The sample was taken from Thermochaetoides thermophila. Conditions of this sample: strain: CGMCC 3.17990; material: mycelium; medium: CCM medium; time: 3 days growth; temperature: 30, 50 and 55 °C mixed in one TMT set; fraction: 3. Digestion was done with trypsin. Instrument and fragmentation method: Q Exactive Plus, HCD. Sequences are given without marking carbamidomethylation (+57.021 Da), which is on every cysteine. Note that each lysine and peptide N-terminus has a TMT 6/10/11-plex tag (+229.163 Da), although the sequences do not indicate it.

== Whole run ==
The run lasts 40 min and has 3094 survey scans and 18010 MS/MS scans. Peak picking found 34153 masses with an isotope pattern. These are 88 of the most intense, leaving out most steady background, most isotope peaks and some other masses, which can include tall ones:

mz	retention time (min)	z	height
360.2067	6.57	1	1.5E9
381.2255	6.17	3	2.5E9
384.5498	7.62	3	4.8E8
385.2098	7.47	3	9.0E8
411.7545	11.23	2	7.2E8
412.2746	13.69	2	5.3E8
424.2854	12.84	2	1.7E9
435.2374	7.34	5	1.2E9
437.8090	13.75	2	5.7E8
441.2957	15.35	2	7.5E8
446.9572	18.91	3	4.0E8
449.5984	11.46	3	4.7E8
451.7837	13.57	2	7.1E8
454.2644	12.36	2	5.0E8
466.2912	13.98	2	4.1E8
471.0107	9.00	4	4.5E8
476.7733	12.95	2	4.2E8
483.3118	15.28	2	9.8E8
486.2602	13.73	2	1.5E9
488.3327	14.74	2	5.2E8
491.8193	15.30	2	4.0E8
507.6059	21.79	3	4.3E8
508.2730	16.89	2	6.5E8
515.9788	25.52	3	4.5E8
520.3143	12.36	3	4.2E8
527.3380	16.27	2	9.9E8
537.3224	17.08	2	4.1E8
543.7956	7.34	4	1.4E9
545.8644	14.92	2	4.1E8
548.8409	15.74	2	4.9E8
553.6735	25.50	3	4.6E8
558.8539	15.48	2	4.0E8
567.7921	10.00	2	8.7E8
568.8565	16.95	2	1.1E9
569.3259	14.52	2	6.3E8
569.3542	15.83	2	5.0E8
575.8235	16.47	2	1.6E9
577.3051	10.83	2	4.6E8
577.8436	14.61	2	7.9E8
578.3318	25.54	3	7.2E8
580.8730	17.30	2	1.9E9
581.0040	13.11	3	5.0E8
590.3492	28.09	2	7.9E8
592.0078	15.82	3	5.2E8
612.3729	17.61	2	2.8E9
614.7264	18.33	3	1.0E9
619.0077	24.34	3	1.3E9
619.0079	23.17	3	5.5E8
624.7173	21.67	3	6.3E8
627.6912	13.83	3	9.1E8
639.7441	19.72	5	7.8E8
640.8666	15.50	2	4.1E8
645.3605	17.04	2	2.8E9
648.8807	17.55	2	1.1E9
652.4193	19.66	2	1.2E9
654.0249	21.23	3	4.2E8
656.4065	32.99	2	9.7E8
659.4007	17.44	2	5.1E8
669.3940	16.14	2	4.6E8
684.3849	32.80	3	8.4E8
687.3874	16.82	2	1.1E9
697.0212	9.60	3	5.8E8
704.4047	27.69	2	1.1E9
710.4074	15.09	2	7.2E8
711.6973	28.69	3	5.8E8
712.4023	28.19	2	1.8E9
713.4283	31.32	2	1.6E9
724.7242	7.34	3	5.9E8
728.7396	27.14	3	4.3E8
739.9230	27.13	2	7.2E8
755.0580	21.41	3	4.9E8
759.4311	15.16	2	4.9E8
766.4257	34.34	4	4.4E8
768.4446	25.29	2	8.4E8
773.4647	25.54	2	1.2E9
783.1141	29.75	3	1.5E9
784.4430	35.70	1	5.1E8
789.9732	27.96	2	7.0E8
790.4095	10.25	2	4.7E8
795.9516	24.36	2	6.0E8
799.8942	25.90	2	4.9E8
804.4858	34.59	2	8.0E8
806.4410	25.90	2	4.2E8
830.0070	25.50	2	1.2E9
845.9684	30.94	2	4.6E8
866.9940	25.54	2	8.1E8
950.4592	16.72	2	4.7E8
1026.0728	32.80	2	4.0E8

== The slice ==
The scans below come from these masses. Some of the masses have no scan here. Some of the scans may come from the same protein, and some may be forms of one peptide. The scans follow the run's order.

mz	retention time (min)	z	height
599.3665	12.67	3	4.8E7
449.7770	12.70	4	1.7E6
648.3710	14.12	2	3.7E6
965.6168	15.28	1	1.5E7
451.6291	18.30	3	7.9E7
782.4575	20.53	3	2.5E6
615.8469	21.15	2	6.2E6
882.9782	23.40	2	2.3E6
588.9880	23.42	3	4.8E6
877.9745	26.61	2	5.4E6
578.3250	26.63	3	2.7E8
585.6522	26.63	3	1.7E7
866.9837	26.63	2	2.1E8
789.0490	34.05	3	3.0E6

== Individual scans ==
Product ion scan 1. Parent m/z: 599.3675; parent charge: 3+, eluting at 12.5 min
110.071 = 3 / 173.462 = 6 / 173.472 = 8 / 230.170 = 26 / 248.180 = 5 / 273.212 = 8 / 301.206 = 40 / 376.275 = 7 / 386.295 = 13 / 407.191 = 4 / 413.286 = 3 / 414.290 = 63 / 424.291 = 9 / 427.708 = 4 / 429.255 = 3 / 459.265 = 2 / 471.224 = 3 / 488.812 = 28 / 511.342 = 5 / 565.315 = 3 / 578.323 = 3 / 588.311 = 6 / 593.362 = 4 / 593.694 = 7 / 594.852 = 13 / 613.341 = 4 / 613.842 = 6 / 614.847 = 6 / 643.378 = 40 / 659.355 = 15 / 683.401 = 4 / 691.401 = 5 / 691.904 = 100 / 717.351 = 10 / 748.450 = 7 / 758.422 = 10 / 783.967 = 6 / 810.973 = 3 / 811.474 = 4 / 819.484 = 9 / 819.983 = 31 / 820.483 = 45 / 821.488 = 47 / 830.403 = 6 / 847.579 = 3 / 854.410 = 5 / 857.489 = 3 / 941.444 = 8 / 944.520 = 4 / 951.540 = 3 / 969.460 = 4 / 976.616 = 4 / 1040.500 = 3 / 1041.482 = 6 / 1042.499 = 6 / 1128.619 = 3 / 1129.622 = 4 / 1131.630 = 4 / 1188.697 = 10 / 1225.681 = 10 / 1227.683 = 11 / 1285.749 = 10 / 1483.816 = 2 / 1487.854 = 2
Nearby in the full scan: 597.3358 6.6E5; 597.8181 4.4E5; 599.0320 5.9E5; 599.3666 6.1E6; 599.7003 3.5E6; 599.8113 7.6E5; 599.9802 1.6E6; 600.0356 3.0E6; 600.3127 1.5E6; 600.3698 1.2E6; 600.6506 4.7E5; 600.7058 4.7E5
Candidates, best first:
  ALPPPDENKK (0.99)
Source protein: Cytochrome c oxidase polypeptide V (CTHT_0001220, G0RZ05, Chaetomium thermophilum)
Explained peaks: 691.904 -> y8^2+, 414.290 -> b2, 821.488 -> b6 iso1, 820.483 -> b6, 643.378 -> y7^2+, 301.206 -> b1, 488.812 -> y4^2+, 230.170 -> cleaved tag, 386.295 -> a2, 594.852 -> y6^2+, 1188.697 -> y6, 1285.749 -> y7, 424.291 -> y3^2+, 273.212 -> a1, 376.275 -> y1, 593.694 -> parent-17^3+, 748.450 -> y9^2+, 511.342 -> b3, 593.362 -> parent-18^3+, 407.191 -> internal PPPD, 976.616 -> y4, 429.255 -> y7^3+, 847.579 -> y3
Further peaks fit a co-eluting peptide: AATGEVVSHEELGGGR, charge 3, m/z 599.98; its peaks: 459.265 -> y5, 588.311 -> y6, 659.355 -> b5, 717.351 -> y7, 758.422 -> b6, 854.410 -> y8, 857.489 -> b7, 941.444 -> y9, 944.520 -> b8

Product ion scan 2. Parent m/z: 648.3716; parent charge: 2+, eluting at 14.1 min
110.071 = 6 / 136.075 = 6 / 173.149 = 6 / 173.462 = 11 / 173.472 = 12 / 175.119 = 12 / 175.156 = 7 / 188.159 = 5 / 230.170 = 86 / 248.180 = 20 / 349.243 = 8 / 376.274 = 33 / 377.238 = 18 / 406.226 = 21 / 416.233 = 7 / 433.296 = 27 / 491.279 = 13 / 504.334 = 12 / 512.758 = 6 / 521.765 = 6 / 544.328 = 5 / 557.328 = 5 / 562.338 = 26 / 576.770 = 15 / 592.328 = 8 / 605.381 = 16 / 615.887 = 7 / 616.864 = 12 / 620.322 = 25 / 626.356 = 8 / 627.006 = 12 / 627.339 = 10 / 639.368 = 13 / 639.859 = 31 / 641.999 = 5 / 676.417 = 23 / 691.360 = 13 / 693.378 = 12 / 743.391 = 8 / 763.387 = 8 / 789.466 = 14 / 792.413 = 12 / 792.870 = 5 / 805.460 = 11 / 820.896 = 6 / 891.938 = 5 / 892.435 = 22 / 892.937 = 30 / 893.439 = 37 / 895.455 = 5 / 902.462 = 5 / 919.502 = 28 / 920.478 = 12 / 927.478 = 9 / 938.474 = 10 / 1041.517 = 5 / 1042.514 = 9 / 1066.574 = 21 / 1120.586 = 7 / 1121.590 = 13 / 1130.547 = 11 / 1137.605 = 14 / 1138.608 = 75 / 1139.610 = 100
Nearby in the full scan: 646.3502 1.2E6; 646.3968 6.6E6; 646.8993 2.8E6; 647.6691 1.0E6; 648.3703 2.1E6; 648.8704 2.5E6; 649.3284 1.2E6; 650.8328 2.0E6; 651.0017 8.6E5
Candidates, best first:
  FNEATQK (0.99)
Source protein: Uncharacterized protein (CTHT_0054260, G0SBP0, Chaetomium thermophilum)
Explained peaks: 230.170 -> cleaved tag, 376.274 -> y1, 639.859 -> parent-17^2+, 919.502 -> y6, 620.322 -> b3, 676.417 -> y4, 377.238 -> b1, 605.381 -> y3, 691.360 -> b4, 491.279 -> b2, 639.368 -> parent-18^2+, 504.334 -> y2, 792.413 -> b5, 805.460 -> y5, 349.243 -> a1, 592.328 -> a3, 902.462 -> b6-18

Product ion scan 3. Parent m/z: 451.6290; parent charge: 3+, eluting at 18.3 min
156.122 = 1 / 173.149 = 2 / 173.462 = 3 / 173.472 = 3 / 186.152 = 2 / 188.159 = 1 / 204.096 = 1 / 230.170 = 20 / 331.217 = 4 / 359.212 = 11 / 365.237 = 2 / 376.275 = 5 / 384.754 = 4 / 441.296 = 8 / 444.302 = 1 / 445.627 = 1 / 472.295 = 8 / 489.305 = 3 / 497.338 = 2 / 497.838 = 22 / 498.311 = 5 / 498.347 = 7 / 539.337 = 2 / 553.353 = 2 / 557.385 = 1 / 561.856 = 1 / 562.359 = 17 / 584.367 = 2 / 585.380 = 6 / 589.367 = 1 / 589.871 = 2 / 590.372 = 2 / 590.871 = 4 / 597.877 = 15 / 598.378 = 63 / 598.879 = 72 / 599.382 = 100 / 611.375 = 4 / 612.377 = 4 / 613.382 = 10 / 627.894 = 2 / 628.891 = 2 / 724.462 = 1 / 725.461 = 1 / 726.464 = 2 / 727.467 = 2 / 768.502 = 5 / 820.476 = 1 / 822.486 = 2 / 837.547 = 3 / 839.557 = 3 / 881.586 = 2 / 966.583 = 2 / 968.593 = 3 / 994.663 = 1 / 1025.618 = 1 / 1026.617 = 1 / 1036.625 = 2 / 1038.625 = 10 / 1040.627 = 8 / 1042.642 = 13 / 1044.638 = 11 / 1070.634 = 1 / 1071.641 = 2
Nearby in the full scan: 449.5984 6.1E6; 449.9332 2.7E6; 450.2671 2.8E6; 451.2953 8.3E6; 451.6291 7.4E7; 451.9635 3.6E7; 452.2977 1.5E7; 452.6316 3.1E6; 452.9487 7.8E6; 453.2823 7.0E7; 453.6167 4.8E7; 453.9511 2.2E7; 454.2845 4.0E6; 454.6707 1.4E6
Candidates, best first:
  ELLRHVK (0.35)
Source protein: Uncharacterized protein (CTHT_0061310, G0SFA0, Chaetomium thermophilum), if the peptide is right
Explained peaks: 497.838 -> y6^2+, 230.170 -> cleaved tag, 359.212 -> b1, 441.296 -> y5^2+, 472.295 -> b2, 585.380 -> b3, 768.502 -> y4, 376.275 -> y1, 331.217 -> a1, 384.754 -> y4^2+, 489.305 -> b6^2+, 881.586 -> y5, 444.302 -> a2, 994.663 -> y6, 445.627 -> parent-18^3+, 557.385 -> a3

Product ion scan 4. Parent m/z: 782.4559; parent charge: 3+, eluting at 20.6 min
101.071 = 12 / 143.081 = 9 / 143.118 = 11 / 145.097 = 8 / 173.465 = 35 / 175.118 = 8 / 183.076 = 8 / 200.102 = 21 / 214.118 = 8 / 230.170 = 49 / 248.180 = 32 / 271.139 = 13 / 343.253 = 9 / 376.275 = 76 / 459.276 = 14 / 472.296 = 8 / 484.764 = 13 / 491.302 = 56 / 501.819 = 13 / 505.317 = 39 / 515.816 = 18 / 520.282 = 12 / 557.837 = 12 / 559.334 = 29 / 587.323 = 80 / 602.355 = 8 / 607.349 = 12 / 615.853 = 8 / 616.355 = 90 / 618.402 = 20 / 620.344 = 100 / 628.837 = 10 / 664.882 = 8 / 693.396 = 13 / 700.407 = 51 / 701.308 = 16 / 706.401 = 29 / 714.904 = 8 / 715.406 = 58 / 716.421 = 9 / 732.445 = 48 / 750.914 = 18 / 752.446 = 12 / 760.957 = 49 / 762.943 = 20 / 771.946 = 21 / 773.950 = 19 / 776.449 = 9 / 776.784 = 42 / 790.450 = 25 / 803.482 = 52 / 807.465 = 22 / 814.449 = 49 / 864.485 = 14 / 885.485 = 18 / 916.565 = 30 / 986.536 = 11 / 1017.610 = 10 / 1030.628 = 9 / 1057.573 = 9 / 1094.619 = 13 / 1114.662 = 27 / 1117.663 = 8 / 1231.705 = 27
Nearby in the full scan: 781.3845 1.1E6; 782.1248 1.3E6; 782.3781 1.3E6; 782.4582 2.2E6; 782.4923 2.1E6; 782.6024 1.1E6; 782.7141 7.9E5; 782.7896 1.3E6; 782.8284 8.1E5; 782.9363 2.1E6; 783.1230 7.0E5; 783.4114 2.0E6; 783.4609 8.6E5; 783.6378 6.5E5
Candidates, best first:
  RAASTQALSNPTLANIEK isolated at M+2 (0.98)
Source protein: Cytochrome c oxidase polypeptide V (CTHT_0001220, G0RZ05, Chaetomium thermophilum)
Explained peaks: 376.275 -> y1, 803.482 -> y5, 230.170 -> cleaved tag, 732.445 -> y4, 505.317 -> y2, 916.565 -> y6, 706.401 -> y11-17^2+, 1114.662 -> y8, 618.402 -> y3, 557.837 -> y8^2+, 101.071 -> immonium Q, 1017.610 -> y7, 716.421 -> b5

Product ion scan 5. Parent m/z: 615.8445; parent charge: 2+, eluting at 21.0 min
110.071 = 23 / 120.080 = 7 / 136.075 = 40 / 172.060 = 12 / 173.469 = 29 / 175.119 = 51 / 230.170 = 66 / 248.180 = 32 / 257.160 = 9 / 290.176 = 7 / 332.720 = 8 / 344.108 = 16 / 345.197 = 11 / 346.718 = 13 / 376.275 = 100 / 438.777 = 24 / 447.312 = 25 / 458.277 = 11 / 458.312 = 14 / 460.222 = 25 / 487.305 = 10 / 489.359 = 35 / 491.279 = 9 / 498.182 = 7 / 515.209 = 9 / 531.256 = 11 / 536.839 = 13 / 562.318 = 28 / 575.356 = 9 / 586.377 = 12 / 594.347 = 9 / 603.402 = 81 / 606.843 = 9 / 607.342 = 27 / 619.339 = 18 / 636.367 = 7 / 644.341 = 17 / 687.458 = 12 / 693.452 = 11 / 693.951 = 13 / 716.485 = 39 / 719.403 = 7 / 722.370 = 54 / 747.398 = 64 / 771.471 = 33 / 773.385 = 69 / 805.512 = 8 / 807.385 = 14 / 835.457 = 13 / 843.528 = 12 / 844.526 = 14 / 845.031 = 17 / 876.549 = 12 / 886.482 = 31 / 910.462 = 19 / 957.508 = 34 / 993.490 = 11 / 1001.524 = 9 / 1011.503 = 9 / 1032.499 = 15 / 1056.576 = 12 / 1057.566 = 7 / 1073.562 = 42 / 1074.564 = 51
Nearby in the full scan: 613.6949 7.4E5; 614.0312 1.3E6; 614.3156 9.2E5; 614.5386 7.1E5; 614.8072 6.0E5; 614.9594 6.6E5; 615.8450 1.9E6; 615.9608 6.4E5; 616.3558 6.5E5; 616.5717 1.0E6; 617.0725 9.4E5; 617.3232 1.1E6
Candidates, best first:
  DDALEIAVR (0.99)
Source protein: Uncharacterized protein (CTHT_0054260, G0SBP0, Chaetomium thermophilum)
Explained peaks: 773.385 -> b5, 230.170 -> cleaved tag, 175.119 -> y1, 957.508 -> b7, 771.471 -> y7, 886.482 -> b6, 607.342 -> parent-17^2+, 460.222 -> b2, 644.341 -> b4, 458.312 -> y4, 1056.576 -> b8, 531.256 -> b3, 345.197 -> b1, 257.160 -> y2-17, 606.843 -> parent-18^2+

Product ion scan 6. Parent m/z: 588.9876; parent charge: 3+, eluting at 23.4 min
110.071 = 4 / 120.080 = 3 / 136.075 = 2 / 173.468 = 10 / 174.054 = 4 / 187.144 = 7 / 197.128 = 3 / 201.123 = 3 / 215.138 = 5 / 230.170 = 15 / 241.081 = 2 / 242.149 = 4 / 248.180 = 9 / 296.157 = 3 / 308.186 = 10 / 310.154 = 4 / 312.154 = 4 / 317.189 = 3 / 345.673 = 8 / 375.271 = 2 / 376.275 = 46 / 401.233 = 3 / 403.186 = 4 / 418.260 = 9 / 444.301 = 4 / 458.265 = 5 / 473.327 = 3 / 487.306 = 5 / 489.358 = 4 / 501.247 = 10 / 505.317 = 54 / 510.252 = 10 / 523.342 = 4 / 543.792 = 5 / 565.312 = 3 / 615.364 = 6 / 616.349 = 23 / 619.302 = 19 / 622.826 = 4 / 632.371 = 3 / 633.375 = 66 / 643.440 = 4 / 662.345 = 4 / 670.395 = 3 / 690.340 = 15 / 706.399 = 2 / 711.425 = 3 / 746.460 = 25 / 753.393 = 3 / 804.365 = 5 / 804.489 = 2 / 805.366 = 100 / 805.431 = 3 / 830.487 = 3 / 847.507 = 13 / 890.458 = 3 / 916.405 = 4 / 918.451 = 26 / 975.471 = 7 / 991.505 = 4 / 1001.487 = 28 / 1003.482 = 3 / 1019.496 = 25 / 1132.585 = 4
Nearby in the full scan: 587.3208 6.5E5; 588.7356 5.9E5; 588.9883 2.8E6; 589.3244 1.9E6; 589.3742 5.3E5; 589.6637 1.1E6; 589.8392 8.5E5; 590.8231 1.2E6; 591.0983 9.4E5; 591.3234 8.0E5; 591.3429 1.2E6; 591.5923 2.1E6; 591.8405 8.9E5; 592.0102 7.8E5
Candidates, best first:
  GNW[Dioxidation]ADLTLQEK (0.90)
Source protein: Cytochrome c oxidase polypeptide V (CTHT_0001220, G0RZ05, Chaetomium thermophilum)
Explained peaks: 805.366 -> b5, 633.375 -> y3, 505.317 -> y2, 376.275 -> y1, 1001.487 -> b7-18, 918.451 -> b6, 1019.496 -> b7, 746.460 -> y4, 616.349 -> y3-17, 619.302 -> b3, 690.340 -> b4, 230.170 -> cleaved tag, 847.507 -> y5, 308.186 -> y3-18^2+, 187.144 -> internal LT-28, 615.364 -> y3-18, 215.138 -> internal LT, 487.306 -> y2-18, 662.345 -> a4, 991.505 -> a7, 242.149 -> internal LQ, 1132.585 -> b8, 197.128 -> internal LT-18, 565.312 -> y8-17^2+, 401.233 -> b2, 830.487 -> y5-17, 890.458 -> a6, 317.189 -> y3^2+

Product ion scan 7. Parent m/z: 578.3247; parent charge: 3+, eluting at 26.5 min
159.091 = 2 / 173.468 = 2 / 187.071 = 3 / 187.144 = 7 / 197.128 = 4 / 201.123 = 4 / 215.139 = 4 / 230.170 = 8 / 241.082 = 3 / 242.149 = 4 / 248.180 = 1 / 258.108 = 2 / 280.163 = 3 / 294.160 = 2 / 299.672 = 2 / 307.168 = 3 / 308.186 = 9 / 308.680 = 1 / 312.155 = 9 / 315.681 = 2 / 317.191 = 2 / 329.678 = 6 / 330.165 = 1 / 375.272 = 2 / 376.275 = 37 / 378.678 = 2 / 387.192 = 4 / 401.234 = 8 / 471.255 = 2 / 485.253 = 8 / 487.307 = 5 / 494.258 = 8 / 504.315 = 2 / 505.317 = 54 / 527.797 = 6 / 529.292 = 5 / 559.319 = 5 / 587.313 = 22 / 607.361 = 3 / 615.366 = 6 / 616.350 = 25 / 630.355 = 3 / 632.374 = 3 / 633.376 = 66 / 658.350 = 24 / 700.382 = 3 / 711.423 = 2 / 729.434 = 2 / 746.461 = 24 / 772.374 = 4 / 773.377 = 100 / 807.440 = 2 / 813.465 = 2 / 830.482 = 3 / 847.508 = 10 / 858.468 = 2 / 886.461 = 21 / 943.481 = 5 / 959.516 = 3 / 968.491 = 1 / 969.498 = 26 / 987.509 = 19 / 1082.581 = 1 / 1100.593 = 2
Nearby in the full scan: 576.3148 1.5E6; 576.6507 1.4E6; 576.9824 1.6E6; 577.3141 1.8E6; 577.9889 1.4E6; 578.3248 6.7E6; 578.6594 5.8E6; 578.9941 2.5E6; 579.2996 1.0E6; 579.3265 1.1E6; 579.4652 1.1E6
Against scan 6, this peptide measures about 31.99 Da lighter. The peaks in common include scan 6's b2, y1, y2, y3, y3^2+, y4 and y5. Moved by the same mass: scan 6's b3 to 587.313, b4 to 658.350, b5 to 773.377, b6 to 886.461, b7 to 987.509.
Candidates, best first:
  GNWADLTLQEK (0.99)
Source protein: Cytochrome c oxidase polypeptide V (CTHT_0001220, G0RZ05, Chaetomium thermophilum)
Explained peaks: 773.377 -> b5, 633.376 -> y3, 505.317 -> y2, 376.275 -> y1, 969.498 -> b7-18, 616.350 -> y3-17, 658.350 -> b4, 746.461 -> y4, 587.313 -> b3, 886.461 -> b6, 987.509 -> b7, 847.508 -> y5, 308.186 -> y3-18^2+, 312.155 -> internal DLT-18, 230.170 -> cleaved tag, 401.234 -> b2, 187.144 -> internal LT-28, 615.366 -> y3-18, 487.307 -> y2-18, 559.319 -> a3, 215.139 -> internal LT, 197.128 -> internal LT-18, 242.149 -> internal LQ, 630.355 -> a4, 959.516 -> a7, 830.482 -> y5-17, 187.071 -> internal AD, 1100.593 -> b8, 729.434 -> y4-17, 858.468 -> a6, 317.191 -> y3^2+, 258.108 -> internal QE, 159.091 -> immonium W, 1082.581 -> b8-18, 330.165 -> internal DLT, 308.680 -> y3-17^2+
Further peaks fit a co-eluting peptide: DINQLIAEGSSK, charge 3, m/z 578.33; its peaks: 607.361 -> y4, 700.382 -> b4, 807.440 -> y6, 813.465 -> b5

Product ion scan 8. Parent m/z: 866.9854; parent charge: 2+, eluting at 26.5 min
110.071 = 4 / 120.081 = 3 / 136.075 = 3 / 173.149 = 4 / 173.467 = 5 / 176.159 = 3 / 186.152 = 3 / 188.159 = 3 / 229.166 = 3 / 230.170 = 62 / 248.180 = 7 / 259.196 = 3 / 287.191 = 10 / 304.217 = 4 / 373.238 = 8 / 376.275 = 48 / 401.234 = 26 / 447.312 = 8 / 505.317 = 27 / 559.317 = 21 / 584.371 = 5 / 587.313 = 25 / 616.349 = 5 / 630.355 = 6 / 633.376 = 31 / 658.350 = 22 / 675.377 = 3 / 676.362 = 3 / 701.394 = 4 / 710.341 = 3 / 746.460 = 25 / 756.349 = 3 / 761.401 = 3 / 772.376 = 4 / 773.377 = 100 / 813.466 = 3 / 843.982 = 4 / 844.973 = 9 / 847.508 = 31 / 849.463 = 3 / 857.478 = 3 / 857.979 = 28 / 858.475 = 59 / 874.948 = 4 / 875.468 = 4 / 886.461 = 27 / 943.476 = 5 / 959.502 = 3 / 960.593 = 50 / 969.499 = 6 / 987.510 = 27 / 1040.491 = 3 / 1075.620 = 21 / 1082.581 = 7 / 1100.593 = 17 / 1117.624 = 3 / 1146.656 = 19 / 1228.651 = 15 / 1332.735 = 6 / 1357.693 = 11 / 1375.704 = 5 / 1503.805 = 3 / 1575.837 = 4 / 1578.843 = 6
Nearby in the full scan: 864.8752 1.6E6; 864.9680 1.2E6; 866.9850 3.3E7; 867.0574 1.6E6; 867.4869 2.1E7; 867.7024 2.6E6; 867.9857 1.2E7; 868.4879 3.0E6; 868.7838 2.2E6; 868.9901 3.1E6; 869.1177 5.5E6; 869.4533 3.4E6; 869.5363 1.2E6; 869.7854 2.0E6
The same neutral mass as scan 7, in a different charge state and at about the same time. Recurring here: that scan's b6, b7, b8, y1, y2, y3, y4 and y5.
Candidates, best first:
  GNWADLTLQEK (0.99)
Source protein: Cytochrome c oxidase polypeptide V (CTHT_0001220, G0RZ05, Chaetomium thermophilum)
Explained peaks: 773.377 -> b5, 230.170 -> cleaved tag, 858.475 -> parent-17^2+, 960.593 -> y6, 376.275 -> y1, 633.376 -> y3, 847.508 -> y5, 857.979 -> parent-18^2+, 987.510 -> b7, 886.461 -> b6, 505.317 -> y2, 401.234 -> b2, 746.460 -> y4, 587.313 -> b3, 658.350 -> b4, 559.317 -> a3, 1075.620 -> y7, 1146.656 -> y8, 1100.593 -> b8, 1228.651 -> b9, 1357.693 -> b10, 287.191 -> b1, 373.238 -> a2, 1082.581 -> b8-18, 1332.735 -> y9, 969.499 -> b7-18, 630.355 -> a4, 616.349 -> y3-17, 259.196 -> a1, 756.349 -> b5-17

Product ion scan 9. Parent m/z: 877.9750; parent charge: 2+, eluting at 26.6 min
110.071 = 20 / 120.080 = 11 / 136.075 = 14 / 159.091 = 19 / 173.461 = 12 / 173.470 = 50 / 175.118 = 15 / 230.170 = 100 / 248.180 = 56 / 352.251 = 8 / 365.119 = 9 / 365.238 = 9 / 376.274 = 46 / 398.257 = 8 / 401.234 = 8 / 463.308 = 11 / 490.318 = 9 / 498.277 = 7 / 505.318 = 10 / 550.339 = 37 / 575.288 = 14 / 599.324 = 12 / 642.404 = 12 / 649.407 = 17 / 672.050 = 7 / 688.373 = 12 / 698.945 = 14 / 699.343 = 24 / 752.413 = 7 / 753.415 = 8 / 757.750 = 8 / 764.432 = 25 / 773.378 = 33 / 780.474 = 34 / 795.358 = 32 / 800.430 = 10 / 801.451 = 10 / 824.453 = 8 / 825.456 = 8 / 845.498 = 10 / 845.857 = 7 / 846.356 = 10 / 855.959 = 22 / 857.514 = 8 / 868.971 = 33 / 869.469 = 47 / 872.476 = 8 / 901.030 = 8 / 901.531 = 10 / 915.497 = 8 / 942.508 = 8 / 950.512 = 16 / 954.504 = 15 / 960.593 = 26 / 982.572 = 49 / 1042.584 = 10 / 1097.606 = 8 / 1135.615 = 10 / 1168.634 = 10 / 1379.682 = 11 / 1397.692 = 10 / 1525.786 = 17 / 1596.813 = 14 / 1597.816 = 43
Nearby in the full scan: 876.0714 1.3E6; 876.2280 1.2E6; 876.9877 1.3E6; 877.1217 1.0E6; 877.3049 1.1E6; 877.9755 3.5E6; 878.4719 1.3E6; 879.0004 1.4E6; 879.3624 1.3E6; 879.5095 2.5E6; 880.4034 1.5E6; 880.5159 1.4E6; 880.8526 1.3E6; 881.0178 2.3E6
Relative to scan 8, the neutral mass is about 21.98 Da heavier. The peaks in common include scan 8's b2, y1, y2 and y6. Moved by the same mass: that scan's b5 to 795.358, b10 to 1379.682, y7 to 1097.606, y8 to 1168.634.
Candidates, best first:
  GNWADLTLQEK and a sodium ion in place of a proton (+21.982 Da), position not fixed by the fragments (0.90)
Source protein: Cytochrome c oxidase polypeptide V (CTHT_0001220, G0RZ05, Chaetomium thermophilum)
Explained peaks: 230.170 -> cleaved tag, 869.469 -> parent-17^2+, 376.274 -> y1, 868.971 -> parent-18^2+, 795.358 -> b5, 960.593 -> y6, 159.091 -> immonium W, 1379.682 -> b10, 1168.634 -> y8, 505.318 -> y2, 1097.606 -> y7, 401.234 -> b2

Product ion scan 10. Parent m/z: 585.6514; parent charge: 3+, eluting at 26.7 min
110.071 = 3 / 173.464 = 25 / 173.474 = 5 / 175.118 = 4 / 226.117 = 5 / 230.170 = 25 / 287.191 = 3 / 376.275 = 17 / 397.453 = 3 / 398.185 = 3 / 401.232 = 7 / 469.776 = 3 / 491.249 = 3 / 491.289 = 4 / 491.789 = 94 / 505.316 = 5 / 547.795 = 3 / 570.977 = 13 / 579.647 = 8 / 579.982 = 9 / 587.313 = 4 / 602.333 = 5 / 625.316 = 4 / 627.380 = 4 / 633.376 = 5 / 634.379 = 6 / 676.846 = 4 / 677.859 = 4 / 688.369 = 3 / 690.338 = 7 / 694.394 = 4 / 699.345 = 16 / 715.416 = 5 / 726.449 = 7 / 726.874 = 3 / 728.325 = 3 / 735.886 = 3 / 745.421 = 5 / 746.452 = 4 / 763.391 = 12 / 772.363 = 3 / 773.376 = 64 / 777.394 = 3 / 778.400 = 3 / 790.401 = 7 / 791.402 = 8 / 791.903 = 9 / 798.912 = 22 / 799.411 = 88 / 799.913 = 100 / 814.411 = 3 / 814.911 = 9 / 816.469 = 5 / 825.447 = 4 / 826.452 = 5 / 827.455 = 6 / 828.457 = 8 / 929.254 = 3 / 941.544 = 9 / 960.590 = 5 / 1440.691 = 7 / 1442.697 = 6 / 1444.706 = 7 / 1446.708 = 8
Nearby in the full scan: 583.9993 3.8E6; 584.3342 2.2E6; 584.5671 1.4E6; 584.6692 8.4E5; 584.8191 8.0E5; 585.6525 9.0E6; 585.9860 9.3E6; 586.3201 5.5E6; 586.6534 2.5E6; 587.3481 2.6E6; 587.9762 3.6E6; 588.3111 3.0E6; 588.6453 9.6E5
Candidates, best first:
  GNWADLTLQEK and a sodium ion in place of a proton (+21.982 Da), position not fixed by the fragments (0.40)
Source protein: Cytochrome c oxidase polypeptide V (CTHT_0001220, G0RZ05, Chaetomium thermophilum), if the peptide is right
Explained peaks: 230.170 -> cleaved tag, 376.275 -> y1, 579.982 -> parent-18^3+ iso1, 579.647 -> parent-18^3+, 401.232 -> b2, 960.590 -> y6, 633.376 -> y3, 505.316 -> y2, 746.452 -> y4, 587.313 -> b3, 677.859 -> y9^2+, 287.191 -> b1

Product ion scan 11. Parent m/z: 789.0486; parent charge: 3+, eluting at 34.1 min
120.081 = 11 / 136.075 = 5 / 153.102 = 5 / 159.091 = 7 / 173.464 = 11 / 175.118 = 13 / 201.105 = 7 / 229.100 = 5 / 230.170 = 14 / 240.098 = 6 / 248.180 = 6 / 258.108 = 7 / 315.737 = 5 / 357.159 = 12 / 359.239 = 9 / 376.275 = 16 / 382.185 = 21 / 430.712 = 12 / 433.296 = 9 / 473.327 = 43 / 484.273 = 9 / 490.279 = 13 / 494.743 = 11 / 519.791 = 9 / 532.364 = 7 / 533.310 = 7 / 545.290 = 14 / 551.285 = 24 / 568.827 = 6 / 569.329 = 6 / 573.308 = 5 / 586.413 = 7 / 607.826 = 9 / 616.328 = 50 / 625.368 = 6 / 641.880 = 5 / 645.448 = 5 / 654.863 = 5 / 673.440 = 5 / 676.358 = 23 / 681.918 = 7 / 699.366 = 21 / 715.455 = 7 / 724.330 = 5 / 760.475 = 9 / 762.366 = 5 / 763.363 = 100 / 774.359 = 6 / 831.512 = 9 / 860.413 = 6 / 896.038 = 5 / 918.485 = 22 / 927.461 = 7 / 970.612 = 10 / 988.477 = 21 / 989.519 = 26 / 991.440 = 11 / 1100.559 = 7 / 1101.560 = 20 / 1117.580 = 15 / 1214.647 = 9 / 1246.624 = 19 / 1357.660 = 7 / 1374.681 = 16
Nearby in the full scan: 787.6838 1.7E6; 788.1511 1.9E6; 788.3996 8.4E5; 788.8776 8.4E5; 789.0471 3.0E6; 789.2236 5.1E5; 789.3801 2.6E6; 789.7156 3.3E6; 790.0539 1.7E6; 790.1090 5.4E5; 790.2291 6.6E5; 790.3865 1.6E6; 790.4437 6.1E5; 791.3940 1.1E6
Candidates, best first:
  WEAM[Oxidation]PMQEQAELWMALR (0.99)
Source protein: Cytochrome c oxidase polypeptide V (CTHT_0001220, G0RZ05, Chaetomium thermophilum)
Explained peaks: 763.363 -> b4, 616.328 -> b3, 989.519 -> y8, 676.358 -> y5, 918.485 -> y7, 699.366 -> b4-64, 1246.624 -> y10, 1374.681 -> y11, 1117.580 -> y9, 230.170 -> cleaved tag, 545.290 -> b2, 175.118 -> y1, 490.279 -> y4, 357.159 -> internal PMQ, 359.239 -> y3, 1100.559 -> y9-17, 201.105 -> internal PM-28, 258.108 -> internal QE, 159.091 -> immonium W, 1357.660 -> y11-17, 927.461 -> b6-64, 860.413 -> b5, 240.098 -> internal QE-18, 229.100 -> internal PM

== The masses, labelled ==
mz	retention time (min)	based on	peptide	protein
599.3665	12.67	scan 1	ALPPPDENKK	Cytochrome c oxidase polypeptide V (G0RZ05)
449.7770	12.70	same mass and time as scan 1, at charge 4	ALPPPDENKK	Cytochrome c oxidase polypeptide V (G0RZ05)
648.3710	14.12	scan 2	FNEATQK	Uncharacterized protein (G0SBP0)
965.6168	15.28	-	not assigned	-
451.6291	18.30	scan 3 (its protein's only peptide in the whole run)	ELLRHVK (only a guess)	Uncharacterized protein (G0SFA0), if the peptide is right (rests on one peptide)
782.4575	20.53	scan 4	RAASTQALSNPTLANIEK isolated at M+2	Cytochrome c oxidase polypeptide V (G0RZ05)
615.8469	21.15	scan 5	DDALEIAVR	Uncharacterized protein (G0SBP0)
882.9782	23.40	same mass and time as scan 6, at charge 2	GNW[Dioxidation]ADLTLQEK	Cytochrome c oxidase polypeptide V (G0RZ05)
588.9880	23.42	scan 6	GNW[Dioxidation]ADLTLQEK	Cytochrome c oxidase polypeptide V (G0RZ05)
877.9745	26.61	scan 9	GNWADLTLQEK with a sodium ion in place of a proton (+21.982 Da) (unlocalised)	Cytochrome c oxidase polypeptide V (G0RZ05)
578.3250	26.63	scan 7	GNWADLTLQEK	Cytochrome c oxidase polypeptide V (G0RZ05)
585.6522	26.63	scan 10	GNWADLTLQEK plus a sodium ion in place of a proton (+21.982 Da), site not determined (only a guess)	Cytochrome c oxidase polypeptide V (G0RZ05), if the peptide is right
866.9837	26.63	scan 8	GNWADLTLQEK	Cytochrome c oxidase polypeptide V (G0RZ05)
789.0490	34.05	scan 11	WEAM[Oxidation]PMQEQAELWMALR	Cytochrome c oxidase polypeptide V (G0RZ05)

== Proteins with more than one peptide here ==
- Scans 1, 4, 6, 7, 8, 9 and 11: 4 peptides of Cytochrome c oxidase polypeptide V (CTHT_0001220, G0RZ05, Chaetomium thermophilum). These scans cover residues 21-38, 40-56, 61-71 and 86-95 of its 166 residues. Scan 10 may belong here too.
- Scans 2 and 5: 2 peptides of Uncharacterized protein (CTHT_0054260, G0SBP0, Chaetomium thermophilum). These scans cover residues 241-247 and 329-337 of its 1922 residues.